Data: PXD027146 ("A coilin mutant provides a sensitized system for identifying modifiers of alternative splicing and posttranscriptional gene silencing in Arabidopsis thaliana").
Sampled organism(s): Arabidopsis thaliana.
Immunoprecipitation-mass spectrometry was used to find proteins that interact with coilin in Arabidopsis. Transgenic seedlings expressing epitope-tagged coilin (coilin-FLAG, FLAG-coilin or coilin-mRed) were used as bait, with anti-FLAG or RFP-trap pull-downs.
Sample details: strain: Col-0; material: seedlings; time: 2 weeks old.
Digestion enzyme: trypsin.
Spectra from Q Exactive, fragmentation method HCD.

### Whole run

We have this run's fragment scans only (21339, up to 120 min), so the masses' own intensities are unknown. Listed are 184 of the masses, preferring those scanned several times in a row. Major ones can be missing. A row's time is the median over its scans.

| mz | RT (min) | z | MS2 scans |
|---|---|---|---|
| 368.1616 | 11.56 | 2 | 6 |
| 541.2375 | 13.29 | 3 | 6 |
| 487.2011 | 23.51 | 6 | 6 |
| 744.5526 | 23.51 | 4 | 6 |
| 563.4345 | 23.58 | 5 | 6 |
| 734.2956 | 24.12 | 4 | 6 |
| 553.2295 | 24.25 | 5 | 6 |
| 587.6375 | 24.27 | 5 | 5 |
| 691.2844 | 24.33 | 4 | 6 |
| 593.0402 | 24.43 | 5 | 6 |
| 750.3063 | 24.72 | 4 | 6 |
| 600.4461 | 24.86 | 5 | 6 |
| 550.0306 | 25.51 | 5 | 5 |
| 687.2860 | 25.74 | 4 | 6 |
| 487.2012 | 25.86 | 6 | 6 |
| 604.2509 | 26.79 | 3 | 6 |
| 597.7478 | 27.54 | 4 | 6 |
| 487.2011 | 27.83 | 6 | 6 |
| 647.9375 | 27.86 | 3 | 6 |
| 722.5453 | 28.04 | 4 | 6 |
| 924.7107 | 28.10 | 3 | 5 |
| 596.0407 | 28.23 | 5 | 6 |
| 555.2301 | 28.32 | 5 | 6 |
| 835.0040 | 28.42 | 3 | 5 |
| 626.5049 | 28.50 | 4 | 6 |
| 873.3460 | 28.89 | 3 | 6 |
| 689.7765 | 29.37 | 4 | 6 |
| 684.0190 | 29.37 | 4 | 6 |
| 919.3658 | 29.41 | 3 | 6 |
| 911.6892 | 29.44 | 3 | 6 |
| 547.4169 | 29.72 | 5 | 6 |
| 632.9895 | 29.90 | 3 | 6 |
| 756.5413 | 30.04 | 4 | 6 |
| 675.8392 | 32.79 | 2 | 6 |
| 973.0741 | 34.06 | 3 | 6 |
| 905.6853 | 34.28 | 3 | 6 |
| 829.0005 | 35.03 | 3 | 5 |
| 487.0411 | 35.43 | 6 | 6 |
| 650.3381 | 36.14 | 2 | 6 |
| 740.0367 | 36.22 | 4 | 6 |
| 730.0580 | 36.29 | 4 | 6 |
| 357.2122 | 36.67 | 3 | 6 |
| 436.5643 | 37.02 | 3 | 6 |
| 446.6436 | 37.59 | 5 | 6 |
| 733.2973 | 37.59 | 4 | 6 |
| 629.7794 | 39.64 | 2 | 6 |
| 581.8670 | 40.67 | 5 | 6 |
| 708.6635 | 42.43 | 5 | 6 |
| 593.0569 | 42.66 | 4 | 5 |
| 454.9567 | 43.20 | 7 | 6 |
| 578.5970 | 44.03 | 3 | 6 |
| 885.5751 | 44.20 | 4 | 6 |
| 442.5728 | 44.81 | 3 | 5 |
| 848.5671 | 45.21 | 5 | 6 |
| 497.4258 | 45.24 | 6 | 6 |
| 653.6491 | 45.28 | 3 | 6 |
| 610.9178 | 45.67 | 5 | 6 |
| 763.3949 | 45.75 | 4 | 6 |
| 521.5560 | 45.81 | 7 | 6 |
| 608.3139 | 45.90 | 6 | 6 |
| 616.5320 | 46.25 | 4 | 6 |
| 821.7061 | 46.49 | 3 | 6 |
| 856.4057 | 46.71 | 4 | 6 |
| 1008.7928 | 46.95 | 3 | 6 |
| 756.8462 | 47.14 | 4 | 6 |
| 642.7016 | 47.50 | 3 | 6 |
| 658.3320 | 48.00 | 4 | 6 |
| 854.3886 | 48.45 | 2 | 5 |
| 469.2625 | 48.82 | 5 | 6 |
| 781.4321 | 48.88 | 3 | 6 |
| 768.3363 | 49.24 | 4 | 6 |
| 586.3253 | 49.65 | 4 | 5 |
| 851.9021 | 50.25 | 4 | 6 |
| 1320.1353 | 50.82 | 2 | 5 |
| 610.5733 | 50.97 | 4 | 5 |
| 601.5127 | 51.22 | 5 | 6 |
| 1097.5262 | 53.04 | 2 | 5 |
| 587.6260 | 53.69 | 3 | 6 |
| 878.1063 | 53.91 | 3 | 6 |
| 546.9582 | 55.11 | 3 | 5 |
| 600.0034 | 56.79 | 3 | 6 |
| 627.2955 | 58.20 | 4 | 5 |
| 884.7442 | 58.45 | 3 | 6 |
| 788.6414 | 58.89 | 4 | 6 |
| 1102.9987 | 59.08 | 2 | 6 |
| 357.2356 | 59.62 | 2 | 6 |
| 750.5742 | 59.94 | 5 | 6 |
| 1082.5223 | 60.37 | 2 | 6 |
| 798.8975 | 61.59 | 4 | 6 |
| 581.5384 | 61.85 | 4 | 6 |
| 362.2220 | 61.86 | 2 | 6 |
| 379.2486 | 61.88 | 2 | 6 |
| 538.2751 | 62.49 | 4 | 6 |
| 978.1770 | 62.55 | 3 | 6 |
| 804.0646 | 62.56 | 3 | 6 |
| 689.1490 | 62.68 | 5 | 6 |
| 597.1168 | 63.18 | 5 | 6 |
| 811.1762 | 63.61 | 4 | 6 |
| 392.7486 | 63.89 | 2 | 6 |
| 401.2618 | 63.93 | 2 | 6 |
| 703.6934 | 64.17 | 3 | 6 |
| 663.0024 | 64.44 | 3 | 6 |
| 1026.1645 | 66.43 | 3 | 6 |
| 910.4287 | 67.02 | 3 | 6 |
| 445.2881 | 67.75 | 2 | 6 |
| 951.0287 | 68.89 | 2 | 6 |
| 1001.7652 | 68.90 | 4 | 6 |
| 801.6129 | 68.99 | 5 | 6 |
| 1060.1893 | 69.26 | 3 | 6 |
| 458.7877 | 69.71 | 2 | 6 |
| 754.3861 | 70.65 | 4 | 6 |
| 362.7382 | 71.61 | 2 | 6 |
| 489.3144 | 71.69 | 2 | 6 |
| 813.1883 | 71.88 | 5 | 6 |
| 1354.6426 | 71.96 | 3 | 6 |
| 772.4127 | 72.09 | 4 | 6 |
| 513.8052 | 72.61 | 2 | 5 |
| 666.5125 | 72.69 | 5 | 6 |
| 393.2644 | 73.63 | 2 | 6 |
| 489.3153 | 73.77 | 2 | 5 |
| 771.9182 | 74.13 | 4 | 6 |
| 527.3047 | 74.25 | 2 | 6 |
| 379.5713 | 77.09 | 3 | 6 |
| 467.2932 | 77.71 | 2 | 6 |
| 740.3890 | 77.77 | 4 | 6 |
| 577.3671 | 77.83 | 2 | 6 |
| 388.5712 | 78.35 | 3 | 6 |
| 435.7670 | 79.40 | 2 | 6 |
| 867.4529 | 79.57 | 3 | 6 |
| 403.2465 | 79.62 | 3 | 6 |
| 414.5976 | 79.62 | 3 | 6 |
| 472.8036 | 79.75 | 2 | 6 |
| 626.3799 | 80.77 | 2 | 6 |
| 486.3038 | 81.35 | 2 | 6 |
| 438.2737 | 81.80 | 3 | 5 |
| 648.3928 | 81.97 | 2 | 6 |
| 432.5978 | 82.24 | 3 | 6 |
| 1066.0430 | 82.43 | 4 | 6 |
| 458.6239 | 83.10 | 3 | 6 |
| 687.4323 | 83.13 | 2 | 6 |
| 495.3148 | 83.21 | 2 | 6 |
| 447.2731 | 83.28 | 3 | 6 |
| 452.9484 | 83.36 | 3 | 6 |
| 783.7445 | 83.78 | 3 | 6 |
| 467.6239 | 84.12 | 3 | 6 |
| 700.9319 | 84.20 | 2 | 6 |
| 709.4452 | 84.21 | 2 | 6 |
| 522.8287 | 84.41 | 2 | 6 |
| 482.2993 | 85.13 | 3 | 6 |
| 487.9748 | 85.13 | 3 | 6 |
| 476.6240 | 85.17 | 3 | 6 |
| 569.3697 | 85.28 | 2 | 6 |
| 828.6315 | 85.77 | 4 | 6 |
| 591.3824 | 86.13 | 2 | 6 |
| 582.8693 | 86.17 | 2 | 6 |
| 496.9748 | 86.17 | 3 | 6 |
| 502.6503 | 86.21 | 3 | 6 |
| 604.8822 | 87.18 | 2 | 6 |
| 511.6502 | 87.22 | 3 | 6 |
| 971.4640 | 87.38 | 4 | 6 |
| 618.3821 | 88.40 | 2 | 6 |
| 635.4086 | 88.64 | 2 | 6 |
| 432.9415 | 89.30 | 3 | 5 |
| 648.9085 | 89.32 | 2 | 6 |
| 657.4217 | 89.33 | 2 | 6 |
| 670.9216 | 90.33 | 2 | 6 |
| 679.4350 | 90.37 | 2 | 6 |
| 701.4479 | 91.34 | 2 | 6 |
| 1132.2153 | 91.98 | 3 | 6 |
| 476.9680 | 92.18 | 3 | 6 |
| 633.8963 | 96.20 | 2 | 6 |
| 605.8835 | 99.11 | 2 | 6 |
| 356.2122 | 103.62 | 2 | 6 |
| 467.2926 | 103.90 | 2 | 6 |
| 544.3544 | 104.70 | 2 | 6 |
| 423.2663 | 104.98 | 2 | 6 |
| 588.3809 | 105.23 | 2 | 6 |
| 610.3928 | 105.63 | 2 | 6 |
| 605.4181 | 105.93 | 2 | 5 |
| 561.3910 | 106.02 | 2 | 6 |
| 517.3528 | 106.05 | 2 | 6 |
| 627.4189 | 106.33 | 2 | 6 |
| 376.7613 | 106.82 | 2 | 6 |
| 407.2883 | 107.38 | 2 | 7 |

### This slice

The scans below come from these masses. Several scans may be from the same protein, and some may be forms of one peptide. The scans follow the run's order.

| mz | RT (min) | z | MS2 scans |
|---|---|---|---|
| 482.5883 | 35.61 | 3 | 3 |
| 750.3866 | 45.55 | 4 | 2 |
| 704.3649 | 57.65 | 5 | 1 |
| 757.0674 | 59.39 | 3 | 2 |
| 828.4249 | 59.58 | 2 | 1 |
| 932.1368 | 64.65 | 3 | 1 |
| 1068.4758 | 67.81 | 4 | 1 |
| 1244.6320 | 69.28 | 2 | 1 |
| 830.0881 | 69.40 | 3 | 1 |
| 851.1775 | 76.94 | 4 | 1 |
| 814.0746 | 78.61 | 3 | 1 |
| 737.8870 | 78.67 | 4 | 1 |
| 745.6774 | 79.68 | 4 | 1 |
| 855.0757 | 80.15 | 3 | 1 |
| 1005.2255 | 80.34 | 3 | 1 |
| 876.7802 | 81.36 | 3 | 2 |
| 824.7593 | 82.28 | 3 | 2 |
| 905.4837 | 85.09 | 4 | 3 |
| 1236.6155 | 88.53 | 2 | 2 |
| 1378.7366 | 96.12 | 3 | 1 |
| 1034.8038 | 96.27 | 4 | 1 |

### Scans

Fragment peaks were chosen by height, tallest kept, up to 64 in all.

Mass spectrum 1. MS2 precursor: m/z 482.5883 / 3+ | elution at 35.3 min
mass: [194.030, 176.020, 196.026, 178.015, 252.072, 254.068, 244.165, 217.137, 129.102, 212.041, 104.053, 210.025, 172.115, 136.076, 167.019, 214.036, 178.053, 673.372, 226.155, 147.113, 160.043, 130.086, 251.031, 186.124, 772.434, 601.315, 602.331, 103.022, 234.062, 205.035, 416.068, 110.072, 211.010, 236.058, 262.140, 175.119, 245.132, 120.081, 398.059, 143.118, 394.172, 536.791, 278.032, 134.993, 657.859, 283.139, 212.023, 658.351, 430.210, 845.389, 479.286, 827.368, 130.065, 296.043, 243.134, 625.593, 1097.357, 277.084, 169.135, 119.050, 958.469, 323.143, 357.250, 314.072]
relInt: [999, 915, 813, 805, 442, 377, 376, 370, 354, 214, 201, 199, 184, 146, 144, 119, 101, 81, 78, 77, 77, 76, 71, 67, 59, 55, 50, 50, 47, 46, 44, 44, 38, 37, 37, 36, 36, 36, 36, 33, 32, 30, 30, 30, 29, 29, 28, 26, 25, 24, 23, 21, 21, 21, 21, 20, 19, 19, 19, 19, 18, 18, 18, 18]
Peak assignments: [(244.17, "y2"), (217.14, "a2"), (129.10, "y1-18"), (104.05, "M immonium"), (673.37, "y7"), (226.16, "y2-18"), (147.11, "y1"), (130.09, "y1-17"), (772.43, "y8"), (601.32, "y12^2"), (602.33, "y6"), (245.13, "b2"), (536.79, "y11^2"), (657.86, "y13^2"), (479.29, "y10^2"), (958.47, "b10"), (357.25, "y3")]
Peptide: MIEDGKVAGGMIPK [very high, 99%]

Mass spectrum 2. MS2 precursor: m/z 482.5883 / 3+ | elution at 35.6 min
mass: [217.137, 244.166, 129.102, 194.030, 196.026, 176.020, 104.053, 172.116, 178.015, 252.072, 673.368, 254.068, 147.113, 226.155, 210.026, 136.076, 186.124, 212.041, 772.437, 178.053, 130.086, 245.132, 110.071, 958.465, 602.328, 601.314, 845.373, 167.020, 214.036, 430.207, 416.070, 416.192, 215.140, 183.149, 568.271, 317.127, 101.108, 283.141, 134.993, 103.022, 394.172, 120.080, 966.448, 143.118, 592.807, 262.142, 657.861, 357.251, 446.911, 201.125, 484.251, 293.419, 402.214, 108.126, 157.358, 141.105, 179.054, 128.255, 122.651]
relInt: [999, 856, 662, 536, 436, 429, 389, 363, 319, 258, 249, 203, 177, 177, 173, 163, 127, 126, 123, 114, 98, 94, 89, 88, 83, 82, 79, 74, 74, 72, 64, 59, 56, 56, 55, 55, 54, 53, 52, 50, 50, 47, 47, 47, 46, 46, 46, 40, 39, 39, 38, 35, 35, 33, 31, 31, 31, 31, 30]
Same precursor as scan 1 and at about the same time. Recurring here: that scan's y1, y2, y3, y6, y7, y8, y12^2 and y13^2.
Peak assignments: [(217.14, "a2"), (244.17, "y2"), (129.10, "y1-18"), (104.05, "M immonium"), (673.37, "y7"), (147.11, "y1"), (226.16, "y2-18"), (772.44, "y8"), (130.09, "y1-17"), (245.13, "b2"), (958.47, "b10"), (602.33, "y6"), (601.31, "y12^2"), (317.13, "internal AGGM"), (101.11, "K immonium"), (592.81, "y12-17^2"), (657.86, "y13^2"), (357.25, "y3")]
Peptide: MIEDGKVAGGMIPK [very high, 99%]

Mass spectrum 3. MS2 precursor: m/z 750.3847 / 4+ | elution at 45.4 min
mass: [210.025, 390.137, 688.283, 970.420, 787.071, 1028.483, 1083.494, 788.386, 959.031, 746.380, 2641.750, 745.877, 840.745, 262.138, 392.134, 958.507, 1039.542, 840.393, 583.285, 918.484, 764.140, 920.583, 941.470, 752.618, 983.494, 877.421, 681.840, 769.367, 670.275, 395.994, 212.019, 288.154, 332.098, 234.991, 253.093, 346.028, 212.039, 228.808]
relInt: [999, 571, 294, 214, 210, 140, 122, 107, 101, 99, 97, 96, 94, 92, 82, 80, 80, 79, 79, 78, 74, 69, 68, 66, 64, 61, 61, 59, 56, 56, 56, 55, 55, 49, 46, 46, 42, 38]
Peak assignments: [(688.28, "b6"), (970.42, "b9"), (1028.48, "y9"), (1083.49, "b10"), (788.39, "y14^2"), (745.88, "p-18^4"), (958.51, "y17^2"), (583.29, "y10^2"), (941.47, "y8"), (670.28, "b6-18")]
Peptide: SREEGEPGQIVKIEAPIHSSNVMLYSK [low, 60%]

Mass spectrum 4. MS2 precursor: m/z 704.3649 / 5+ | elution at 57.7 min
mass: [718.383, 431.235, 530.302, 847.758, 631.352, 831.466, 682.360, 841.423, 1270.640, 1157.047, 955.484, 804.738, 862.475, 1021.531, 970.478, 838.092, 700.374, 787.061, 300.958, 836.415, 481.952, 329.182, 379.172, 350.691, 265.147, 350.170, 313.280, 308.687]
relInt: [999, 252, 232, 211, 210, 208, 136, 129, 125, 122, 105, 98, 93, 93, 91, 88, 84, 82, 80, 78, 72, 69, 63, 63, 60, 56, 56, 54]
Peak assignments: [(718.38, "y6"), (431.24, "y3"), (530.30, "y4"), (631.35, "y5"), (831.47, "y7"), (1270.64, "b23^2"), (700.37, "y6-18"), (329.18, "b3"), (350.69, "y6-18^2")]
Peptide: VQTSSGEKPVRELVKDDAWLDGEFISTVQQR [low, 60%]

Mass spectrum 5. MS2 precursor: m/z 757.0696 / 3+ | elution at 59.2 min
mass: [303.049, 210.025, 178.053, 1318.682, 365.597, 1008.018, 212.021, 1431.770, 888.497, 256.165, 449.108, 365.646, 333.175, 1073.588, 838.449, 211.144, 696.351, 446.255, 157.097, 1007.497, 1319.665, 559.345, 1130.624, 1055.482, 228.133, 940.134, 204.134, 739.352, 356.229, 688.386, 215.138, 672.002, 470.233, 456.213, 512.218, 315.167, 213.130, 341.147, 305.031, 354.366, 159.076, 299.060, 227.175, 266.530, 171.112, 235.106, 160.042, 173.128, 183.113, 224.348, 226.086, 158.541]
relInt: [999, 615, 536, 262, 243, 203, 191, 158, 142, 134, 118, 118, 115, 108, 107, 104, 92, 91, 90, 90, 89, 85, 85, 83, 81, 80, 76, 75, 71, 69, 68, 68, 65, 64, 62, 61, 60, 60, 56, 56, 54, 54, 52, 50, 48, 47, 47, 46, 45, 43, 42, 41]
Peak assignments: [(1318.68, "y14"), (1431.77, "y15"), (888.50, "y8"), (256.17, "b3"), (333.18, "y3"), (1073.59, "y11"), (446.26, "y4"), (157.10, "b2"), (559.35, "y5"), (228.13, "internal GVA"), (204.13, "y2"), (688.39, "y6"), (315.17, "y3-18")]
Peptide: VGVAGVMSHISTGGGASLELLEGK [very high, 99%]

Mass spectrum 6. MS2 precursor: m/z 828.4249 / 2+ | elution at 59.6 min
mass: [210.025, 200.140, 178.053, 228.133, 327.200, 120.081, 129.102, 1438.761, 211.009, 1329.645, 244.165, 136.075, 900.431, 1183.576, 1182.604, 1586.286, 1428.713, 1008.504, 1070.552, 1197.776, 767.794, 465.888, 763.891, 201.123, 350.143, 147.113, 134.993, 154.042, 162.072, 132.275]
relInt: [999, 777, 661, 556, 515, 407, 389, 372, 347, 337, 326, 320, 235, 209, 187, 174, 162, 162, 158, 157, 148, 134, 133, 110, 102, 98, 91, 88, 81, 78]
Peak assignments: [(200.14, "a2"), (228.13, "b2"), (327.20, "b3"), (120.08, "F immonium"), (129.10, "y1-18"), (1329.65, "y12"), (244.17, "y2"), (136.08, "Y immonium"), (1428.71, "y13"), (1008.50, "y9"), (201.12, "internal TV"), (147.11, "y1")]
Peptide: NLVFSSSATVYGWPK [high, 90%]

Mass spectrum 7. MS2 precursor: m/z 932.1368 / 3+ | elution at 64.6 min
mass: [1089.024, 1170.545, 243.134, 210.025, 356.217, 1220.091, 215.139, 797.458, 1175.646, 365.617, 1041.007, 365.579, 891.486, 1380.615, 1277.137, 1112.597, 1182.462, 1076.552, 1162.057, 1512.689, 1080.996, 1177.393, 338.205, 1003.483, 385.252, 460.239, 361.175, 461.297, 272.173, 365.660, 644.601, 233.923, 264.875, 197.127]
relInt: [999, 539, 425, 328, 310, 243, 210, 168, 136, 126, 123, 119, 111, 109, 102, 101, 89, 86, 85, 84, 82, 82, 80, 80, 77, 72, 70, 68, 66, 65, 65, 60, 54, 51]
Peak assignments: [(1089.02, "y18^2"), (1170.55, "y19^2"), (243.13, "b2"), (356.22, "b3"), (1220.09, "y20^2"), (215.14, "a2"), (797.46, "y7"), (1112.60, "y9"), (1162.06, "b19^2"), (338.21, "b3-18")]
Peptide: ELIVYPTGETMREYWEPNNLAIR [high, 90%]

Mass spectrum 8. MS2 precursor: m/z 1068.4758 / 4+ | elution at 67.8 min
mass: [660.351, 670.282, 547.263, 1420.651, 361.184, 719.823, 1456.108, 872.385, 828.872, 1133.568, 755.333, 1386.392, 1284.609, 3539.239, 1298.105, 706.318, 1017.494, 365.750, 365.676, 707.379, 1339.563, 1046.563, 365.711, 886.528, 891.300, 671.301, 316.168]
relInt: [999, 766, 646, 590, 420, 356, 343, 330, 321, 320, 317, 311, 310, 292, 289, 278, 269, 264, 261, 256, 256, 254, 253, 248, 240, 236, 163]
Peak assignments: [(660.35, "y5"), (670.28, "b12^2"), (547.26, "y4"), (1420.65, "y12"), (361.18, "y3"), (719.82, "b13^2"), (872.39, "b16^2"), (828.87, "b15^2"), (1133.57, "y9"), (755.33, "b14^2"), (1339.56, "b12"), (1046.56, "y8"), (886.53, "y7")]
Peptide: GVYHGHEDTVEDVAFSPTSAQEFC[+57.0215]SVGDDSC[+57.0215]LILWDAR with an M+1 precursor [high, 90%]

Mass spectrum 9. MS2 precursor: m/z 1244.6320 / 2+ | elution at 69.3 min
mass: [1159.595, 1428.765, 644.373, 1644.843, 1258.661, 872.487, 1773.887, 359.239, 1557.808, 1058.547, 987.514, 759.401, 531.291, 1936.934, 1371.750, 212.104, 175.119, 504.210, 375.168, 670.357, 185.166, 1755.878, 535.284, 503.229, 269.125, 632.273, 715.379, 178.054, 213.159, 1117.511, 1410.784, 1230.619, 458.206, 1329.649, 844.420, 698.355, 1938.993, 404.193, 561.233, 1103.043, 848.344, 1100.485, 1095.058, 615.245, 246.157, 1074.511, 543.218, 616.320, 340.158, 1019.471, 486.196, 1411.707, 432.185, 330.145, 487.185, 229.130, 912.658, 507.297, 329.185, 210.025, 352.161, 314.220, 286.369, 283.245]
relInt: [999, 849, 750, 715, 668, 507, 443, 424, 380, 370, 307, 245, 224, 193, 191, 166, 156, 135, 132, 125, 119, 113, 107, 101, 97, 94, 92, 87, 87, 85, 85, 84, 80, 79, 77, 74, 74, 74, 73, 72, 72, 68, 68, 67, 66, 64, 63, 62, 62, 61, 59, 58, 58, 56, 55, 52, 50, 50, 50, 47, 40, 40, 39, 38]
Peak assignments: [(1159.60, "y11"), (1428.77, "y14"), (644.37, "y6"), (1644.84, "y16"), (1258.66, "y12"), (872.49, "y8"), (1773.89, "y17"), (359.24, "y3"), (1557.81, "y15"), (1058.55, "y10"), (987.51, "y9"), (759.40, "y7"), (531.29, "y5"), (1936.93, "y18"), (1371.75, "y13"), (212.10, "internal PN"), (175.12, "y1"), (504.21, "internal PNYE"), (375.17, "internal PNY"), (185.17, "a2"), (1755.88, "y17-18"), (535.28, "b6-17"), (269.13, "internal GPN"), (715.38, "b7"), (213.16, "b2"), (1117.51, "b11"), (1230.62, "b12"), (1329.65, "b13"), (844.42, "b8"), (698.36, "b7-17"), (1103.04, "y21^2"), (1100.49, "b11-17"), (246.16, "y2"), (1074.51, "y20^2"), (432.19, "internal GPNY"), (229.13, "y2-17")]
Peptide: VLAGPNYESEGLVTADLDLGDIAR [very high, 99%]

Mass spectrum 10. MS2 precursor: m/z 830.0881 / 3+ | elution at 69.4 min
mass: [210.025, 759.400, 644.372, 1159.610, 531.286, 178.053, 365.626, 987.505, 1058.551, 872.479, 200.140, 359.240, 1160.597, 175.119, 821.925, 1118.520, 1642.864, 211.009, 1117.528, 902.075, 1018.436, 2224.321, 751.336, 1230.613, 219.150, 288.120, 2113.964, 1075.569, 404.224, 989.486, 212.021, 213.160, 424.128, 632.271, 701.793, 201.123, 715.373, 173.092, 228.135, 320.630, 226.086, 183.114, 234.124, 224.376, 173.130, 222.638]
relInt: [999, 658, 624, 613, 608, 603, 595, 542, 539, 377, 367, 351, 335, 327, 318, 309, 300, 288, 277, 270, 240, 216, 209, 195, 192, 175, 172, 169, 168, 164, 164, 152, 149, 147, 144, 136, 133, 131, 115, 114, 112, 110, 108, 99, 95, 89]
The same neutral mass as scan 9, at another charge and at about the same time. The peaks in common include that scan's y3, y5, y6, y7, y8, y9, y10 and y11.
Peak assignments: [(759.40, "y7"), (644.37, "y6"), (1159.61, "y11"), (531.29, "y5"), (987.51, "y9"), (1058.55, "y10"), (872.48, "y8"), (359.24, "y3"), (175.12, "y1"), (1117.53, "b11"), (1230.61, "b12"), (288.12, "internal TAD"), (213.16, "b2"), (201.12, "internal VT"), (715.37, "b7"), (173.09, "internal TA"), (183.11, "internal VT-18"), (173.13, "internal VT-28")]
Peptide: VLAGPNYESEGLVTADLDLGDIAR [very high, 99%]

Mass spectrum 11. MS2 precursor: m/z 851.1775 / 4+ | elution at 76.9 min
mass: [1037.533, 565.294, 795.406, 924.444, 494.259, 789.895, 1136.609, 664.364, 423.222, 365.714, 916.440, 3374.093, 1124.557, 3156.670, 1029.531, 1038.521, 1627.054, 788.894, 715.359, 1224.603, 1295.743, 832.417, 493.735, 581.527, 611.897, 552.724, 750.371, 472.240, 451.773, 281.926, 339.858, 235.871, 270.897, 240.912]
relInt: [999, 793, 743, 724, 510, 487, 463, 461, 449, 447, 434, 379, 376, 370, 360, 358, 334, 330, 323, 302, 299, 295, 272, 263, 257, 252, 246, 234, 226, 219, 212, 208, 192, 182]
Peak assignments: [(1037.53, "y9"), (565.29, "y5"), (795.41, "y7"), (924.44, "y8"), (494.26, "y4"), (789.90, "b13^2"), (1136.61, "y10"), (664.36, "y6"), (423.22, "y3"), (1124.56, "b21-18^2"), (472.24, "b4")]
Peptide: KLDDLKISC[+57.0215]EVYNLGTGNGTSVLEMVAAFEK [high, 90%]

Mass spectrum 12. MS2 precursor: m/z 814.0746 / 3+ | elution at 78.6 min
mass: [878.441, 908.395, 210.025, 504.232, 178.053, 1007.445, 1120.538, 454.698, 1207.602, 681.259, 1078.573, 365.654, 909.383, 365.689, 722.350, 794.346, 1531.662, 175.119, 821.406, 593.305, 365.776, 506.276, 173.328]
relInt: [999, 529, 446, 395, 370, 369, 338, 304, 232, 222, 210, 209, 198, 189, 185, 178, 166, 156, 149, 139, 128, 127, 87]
Peak assignments: [(878.44, "y8"), (908.40, "b9"), (504.23, "b10^2"), (1007.45, "b10"), (1120.54, "b11"), (454.70, "b9^2"), (1207.60, "y11"), (681.26, "b7"), (722.35, "y6"), (794.35, "b8"), (175.12, "y1"), (593.31, "y5"), (506.28, "y4")]
Peptide: NHGGEDAINVIIESLGVESSMIR [very high, 99%]

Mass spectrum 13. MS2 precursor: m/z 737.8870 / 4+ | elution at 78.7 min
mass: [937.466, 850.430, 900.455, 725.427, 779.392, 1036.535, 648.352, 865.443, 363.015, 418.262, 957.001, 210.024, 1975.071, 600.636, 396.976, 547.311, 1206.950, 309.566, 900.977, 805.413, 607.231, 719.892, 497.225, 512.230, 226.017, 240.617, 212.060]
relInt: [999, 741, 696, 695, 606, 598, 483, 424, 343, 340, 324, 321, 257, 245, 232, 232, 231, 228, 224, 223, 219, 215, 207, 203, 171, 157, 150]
Peak assignments: [(937.47, "y9"), (850.43, "y8"), (900.46, "b15^2"), (725.43, "b6"), (779.39, "y7"), (1036.54, "y10"), (648.35, "y6"), (418.26, "y4"), (957.00, "b16^2"), (600.64, "b15^3"), (547.31, "y5")]
Peptide: ILIRDNPC[+57.0215]KEQVFDAIVSAMTELASK [high, 90%]

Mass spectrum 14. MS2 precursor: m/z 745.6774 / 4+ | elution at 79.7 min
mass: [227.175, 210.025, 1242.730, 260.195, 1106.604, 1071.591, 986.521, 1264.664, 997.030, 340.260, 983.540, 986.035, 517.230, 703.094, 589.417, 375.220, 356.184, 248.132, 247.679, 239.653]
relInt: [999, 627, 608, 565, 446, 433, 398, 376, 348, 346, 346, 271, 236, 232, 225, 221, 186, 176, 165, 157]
Peak assignments: [(227.18, "b2"), (1242.73, "y11"), (260.20, "y2"), (1106.60, "y20^2"), (340.26, "b3"), (986.04, "y17^2"), (375.22, "y3")]
Peptide: LILLTDVAGILENKEDPSSLIKEIDIK [high, 90%]

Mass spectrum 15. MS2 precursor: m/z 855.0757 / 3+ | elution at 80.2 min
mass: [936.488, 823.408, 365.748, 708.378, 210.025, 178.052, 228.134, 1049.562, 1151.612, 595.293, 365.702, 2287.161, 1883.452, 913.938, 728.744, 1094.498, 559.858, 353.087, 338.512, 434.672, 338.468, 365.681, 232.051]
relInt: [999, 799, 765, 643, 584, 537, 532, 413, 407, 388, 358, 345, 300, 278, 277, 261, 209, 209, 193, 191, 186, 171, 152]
Peak assignments: [(936.49, "y7"), (823.41, "y6"), (708.38, "y5"), (228.13, "b2"), (1049.56, "y8"), (595.29, "y4")]
Peptide: VQYDPKEC[+57.0215]TYETLLDLFWSR [high, 90%]

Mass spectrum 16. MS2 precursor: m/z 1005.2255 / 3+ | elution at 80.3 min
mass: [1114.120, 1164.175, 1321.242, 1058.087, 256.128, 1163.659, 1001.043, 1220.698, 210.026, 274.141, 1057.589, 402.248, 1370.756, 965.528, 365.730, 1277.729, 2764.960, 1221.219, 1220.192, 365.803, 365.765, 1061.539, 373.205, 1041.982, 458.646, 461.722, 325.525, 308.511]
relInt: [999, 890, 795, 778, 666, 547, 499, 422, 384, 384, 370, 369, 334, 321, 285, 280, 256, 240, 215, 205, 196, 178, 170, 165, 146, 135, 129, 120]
Peak assignments: [(1114.12, "y21^2"), (1321.24, "y25^2"), (1058.09, "y20^2+i"), (256.13, "b3-18"), (1163.66, "y22^2"), (1001.04, "y19^2"), (1220.70, "y23^2+i"), (274.14, "b3"), (1057.59, "y20^2"), (402.25, "y3"), (1370.76, "y26^2"), (965.53, "y18^2"), (1277.73, "y24^2"), (1220.19, "y23^2"), (373.21, "b4"), (461.72, "y9^2")]
Peptide: SSVVSDLVLLAC[+57.0215]VGLRPILVHGGGPDINR [high, 90%]

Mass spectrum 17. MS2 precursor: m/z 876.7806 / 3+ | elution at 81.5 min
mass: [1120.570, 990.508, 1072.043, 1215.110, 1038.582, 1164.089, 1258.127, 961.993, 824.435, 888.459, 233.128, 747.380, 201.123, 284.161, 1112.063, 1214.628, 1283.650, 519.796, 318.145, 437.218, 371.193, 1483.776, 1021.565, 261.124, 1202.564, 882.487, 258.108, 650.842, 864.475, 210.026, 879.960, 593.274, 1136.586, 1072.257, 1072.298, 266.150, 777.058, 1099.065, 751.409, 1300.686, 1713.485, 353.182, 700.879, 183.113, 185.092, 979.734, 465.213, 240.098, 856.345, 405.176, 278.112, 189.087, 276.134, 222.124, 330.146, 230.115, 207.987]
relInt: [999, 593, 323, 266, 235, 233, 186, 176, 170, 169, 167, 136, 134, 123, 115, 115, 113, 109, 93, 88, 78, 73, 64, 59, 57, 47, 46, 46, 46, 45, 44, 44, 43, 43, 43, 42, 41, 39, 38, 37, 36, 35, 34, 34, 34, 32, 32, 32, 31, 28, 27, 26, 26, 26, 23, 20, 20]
Peak assignments: [(1120.57, "y18^2"), (990.51, "y16^2"), (1072.04, "y17^2"), (1038.58, "y8"), (1164.09, "y19^2"), (1258.13, "y21^2"), (961.99, "y15^2"), (824.44, "y13^2"), (888.46, "y14^2"), (233.13, "internal PY-28"), (201.12, "b2"), (284.16, "b3-18"), (1112.06, "y18-17^2"), (1283.65, "y10-17"), (519.80, "y8^2"), (318.15, "internal PYG"), (371.19, "b4-18"), (1483.78, "y12-17"), (1021.57, "y8-17"), (261.12, "internal PY"), (650.84, "y10^2"), (879.96, "y14-17^2"), (593.27, "internal PYGFQ"), (1136.59, "y9-17"), (1300.69, "y10"), (183.11, "b2-18"), (185.09, "internal SP"), (465.21, "internal PYGF"), (405.18, "internal SPYG"), (278.11, "internal YN"), (189.09, "internal ST"), (276.13, "internal FQ")]
Peptide: ISTSPYGFQFTVFDFYNAVLRR [very high, 99%]

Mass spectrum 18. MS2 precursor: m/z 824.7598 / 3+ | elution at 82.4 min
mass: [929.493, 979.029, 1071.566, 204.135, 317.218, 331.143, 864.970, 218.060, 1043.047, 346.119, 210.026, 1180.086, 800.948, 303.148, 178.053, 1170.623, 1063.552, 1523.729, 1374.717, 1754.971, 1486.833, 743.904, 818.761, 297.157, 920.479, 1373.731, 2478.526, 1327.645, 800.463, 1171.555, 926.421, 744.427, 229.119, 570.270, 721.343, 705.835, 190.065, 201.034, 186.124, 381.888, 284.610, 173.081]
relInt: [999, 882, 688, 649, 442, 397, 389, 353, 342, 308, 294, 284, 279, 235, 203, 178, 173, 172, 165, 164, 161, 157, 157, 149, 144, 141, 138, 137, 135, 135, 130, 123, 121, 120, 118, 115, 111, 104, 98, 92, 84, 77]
Peak assignments: [(929.49, "y16^2"), (979.03, "y17^2"), (1071.57, "y19^2"), (204.14, "y2"), (317.22, "y3"), (331.14, "b3"), (864.97, "y15^2"), (218.06, "internal GC[+57.0215]"), (1043.05, "y18^2"), (346.12, "internal C[+57.0215]GQ"), (1180.09, "y21^2"), (303.15, "a3"), (1486.83, "y13"), (743.90, "y13^2"), (818.76, "p-18^3"), (920.48, "y16-18^2"), (1373.73, "y12"), (800.46, "y14^2"), (229.12, "internal VE"), (190.07, "internal GC[+57.0215]-28"), (186.12, "y2-18")]
Peptide: LGC[+57.0215]GQVEELIEEARDELTLIGK [very high, 99%]

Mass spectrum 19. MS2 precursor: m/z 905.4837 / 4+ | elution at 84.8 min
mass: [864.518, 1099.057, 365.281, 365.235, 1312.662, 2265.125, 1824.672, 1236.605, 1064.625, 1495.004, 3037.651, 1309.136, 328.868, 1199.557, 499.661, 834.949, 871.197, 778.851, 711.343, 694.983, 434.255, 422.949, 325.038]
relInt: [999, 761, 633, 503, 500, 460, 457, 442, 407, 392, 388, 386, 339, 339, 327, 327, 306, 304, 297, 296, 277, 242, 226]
Peak assignments: [(864.52, "y8"), (1099.06, "b20^2"), (1312.66, "b25-18^2"), (1236.61, "b11"), (1064.63, "y10")]
Peptide: DLVNHPNFDAIIAAGTRYEVLSSASIGYISLLAK [low, 60%]

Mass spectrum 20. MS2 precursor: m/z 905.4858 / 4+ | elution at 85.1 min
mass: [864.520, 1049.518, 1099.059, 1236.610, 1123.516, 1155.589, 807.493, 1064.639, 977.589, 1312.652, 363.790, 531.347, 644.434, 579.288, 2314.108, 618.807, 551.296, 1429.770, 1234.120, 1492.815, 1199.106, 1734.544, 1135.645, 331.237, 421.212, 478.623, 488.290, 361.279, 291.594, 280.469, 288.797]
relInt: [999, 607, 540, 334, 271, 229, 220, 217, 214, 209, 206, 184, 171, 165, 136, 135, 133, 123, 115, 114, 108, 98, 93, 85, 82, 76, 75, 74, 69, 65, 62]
Peak assignments: [(864.52, "y8"), (1049.52, "b19^2"), (1099.06, "b20^2"), (1236.61, "b11"), (1123.52, "b10"), (1155.59, "b21^2"), (807.49, "y7"), (1064.64, "y10"), (977.59, "y9"), (1312.65, "b25-18^2"), (531.35, "y5"), (644.43, "y6"), (579.29, "b5"), (618.81, "b11^2"), (551.30, "a5"), (1234.12, "b23-17^2"), (1199.11, "b22^2"), (1135.65, "y22^2"), (331.24, "y3")]
Peptide: DLVNHPNFDAIIAAGTRYEVLSSASIGYISLLAK [high, 90%]

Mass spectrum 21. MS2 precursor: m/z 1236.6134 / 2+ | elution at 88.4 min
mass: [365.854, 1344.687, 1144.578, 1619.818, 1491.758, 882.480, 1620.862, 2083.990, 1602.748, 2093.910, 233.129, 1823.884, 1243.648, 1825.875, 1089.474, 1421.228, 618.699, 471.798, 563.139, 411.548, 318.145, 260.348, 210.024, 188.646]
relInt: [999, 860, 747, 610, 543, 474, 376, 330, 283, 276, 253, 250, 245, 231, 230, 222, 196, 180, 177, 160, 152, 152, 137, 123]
Peak assignments: [(1344.69, "y11"), (1144.58, "y9"), (1619.82, "y13"), (1491.76, "y12"), (882.48, "y7"), (2083.99, "y17"), (1823.88, "y15"), (1243.65, "y10"), (318.15, "internal PYG")]
Peptide: ISTSPYGFQFTVFDFYNAVLR [high, 90%]

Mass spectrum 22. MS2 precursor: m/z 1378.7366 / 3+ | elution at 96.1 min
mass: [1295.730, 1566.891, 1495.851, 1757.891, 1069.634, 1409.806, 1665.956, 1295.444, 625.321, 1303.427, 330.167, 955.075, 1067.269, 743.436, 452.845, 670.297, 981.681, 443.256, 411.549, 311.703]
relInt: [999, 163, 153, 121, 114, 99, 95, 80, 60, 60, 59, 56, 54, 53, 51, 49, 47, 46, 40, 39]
Peak assignments: [(1295.73, "y12"), (1566.89, "y15"), (1495.85, "y14"), (1757.89, "b16"), (1069.63, "y10"), (1665.96, "y16"), (330.17, "b3"), (743.44, "y6"), (443.26, "b4")]
Peptide: LSELLGIEVTKADDC[+57.0215]IGPEVESLVASLPEGGVLLLENVR [low, 60%]

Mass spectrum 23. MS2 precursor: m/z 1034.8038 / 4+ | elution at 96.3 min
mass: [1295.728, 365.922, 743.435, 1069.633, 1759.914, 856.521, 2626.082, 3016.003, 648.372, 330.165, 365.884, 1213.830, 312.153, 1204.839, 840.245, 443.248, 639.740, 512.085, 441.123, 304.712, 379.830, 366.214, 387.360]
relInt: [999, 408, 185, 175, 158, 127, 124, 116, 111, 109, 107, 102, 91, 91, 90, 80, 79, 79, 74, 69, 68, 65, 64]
Peak assignments: [(1295.73, "y12"), (743.44, "y6"), (1069.63, "y10"), (856.52, "y7"), (648.37, "y12^2"), (330.17, "b3"), (312.15, "b3-18"), (443.25, "b4")]
Peptide: LSELLGIEVTKADDC[+57.0215]IGPEVESLVASLPEGGVLLLENVR with an M+2 precursor [low, 60%]

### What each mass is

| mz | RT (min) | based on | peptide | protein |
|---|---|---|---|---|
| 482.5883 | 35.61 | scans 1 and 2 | MIEDGKVAGGMIPK | NAGK |
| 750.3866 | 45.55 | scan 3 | SREEGEPGQIVKIEAPIHSSNVMLYSK (uncertain) | RPL24, if the peptide is right |
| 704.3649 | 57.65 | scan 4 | VQTSSGEKPVRELVKDDAWLDGEFISTVQQR (uncertain) | MDH1, if the peptide is right |
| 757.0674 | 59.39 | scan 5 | VGVAGVMSHISTGGGASLELLEGK | PGK1 (or a close relative) |
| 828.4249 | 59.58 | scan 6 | NLVFSSSATVYGWPK | UGE2 |
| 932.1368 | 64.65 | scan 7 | ELIVYPTGETMREYWEPNNLAIR | ESM1 |
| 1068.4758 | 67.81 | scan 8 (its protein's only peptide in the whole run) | GVYHGHEDTVEDVAFSPTSAQEFC[+57.0215]SVGDDSC[+57.0215]LILWDAR with an M+1 precursor | MSI4 (rests on one peptide) |
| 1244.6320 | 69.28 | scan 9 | VLAGPNYESEGLVTADLDLGDIAR | NIT3 |
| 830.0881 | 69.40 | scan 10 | VLAGPNYESEGLVTADLDLGDIAR | NIT3 |
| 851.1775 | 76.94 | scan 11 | KLDDLKISC[+57.0215]EVYNLGTGNGTSVLEMVAAFEK | UGE2 |
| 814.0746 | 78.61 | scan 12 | NHGGEDAINVIIESLGVESSMIR | Uncharacterized protein (A0A178VJL9) |
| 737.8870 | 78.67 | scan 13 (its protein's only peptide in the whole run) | ILIRDNPC[+57.0215]KEQVFDAIVSAMTELASK | Uncharacterized protein (A0A178W2B7) (rests on one peptide) |
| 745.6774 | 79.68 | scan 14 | LILLTDVAGILENKEDPSSLIKEIDIK | NAGK |
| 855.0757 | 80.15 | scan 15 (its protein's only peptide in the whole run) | VQYDPKEC[+57.0215]TYETLLDLFWSR | MRSA2 (rests on one peptide) |
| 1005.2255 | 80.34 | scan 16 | SSVVSDLVLLAC[+57.0215]VGLRPILVHGGGPDINR | NAGK |
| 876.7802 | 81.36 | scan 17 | ISTSPYGFQFTVFDFYNAVLRR | ESM1 |
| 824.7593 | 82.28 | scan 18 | LGC[+57.0215]GQVEELIEEARDELTLIGK | At5g52840 |
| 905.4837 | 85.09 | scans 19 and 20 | DLVNHPNFDAIIAAGTRYEVLSSASIGYISLLAK | NAI2 |
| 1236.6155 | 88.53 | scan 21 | ISTSPYGFQFTVFDFYNAVLR | ESM1 |
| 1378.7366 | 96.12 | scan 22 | LSELLGIEVTKADDC[+57.0215]IGPEVESLVASLPEGGVLLLENVR (uncertain) | PGK1, if the peptide is right |
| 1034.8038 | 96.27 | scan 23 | LSELLGIEVTKADDC[+57.0215]IGPEVESLVASLPEGGVLLLENVR with an M+2 precursor (uncertain) | PGK1, if the peptide is right |

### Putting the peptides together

- Scans 1, 2, 14 and 16: 3 peptides of Acetylglutamate kinase, chloroplastic (NAGK, Q9SCL7). These scans cover residues 104-132, 261-287 and 292-305 of its 347 residues.
- Scans 6 and 11: 2 peptides of UDP-glucose 4-epimerase 2 (UGE2, Q9T0A7). These scans cover residues 123-137 and 253-283 of its 350 residues.
- Scans 7, 17 and 21: 3 peptides of GDSL esterase/lipase ESM1 (ESM1, Q9LJG3). These scans cover residues 254-275 and 355-377 of its 392 residues.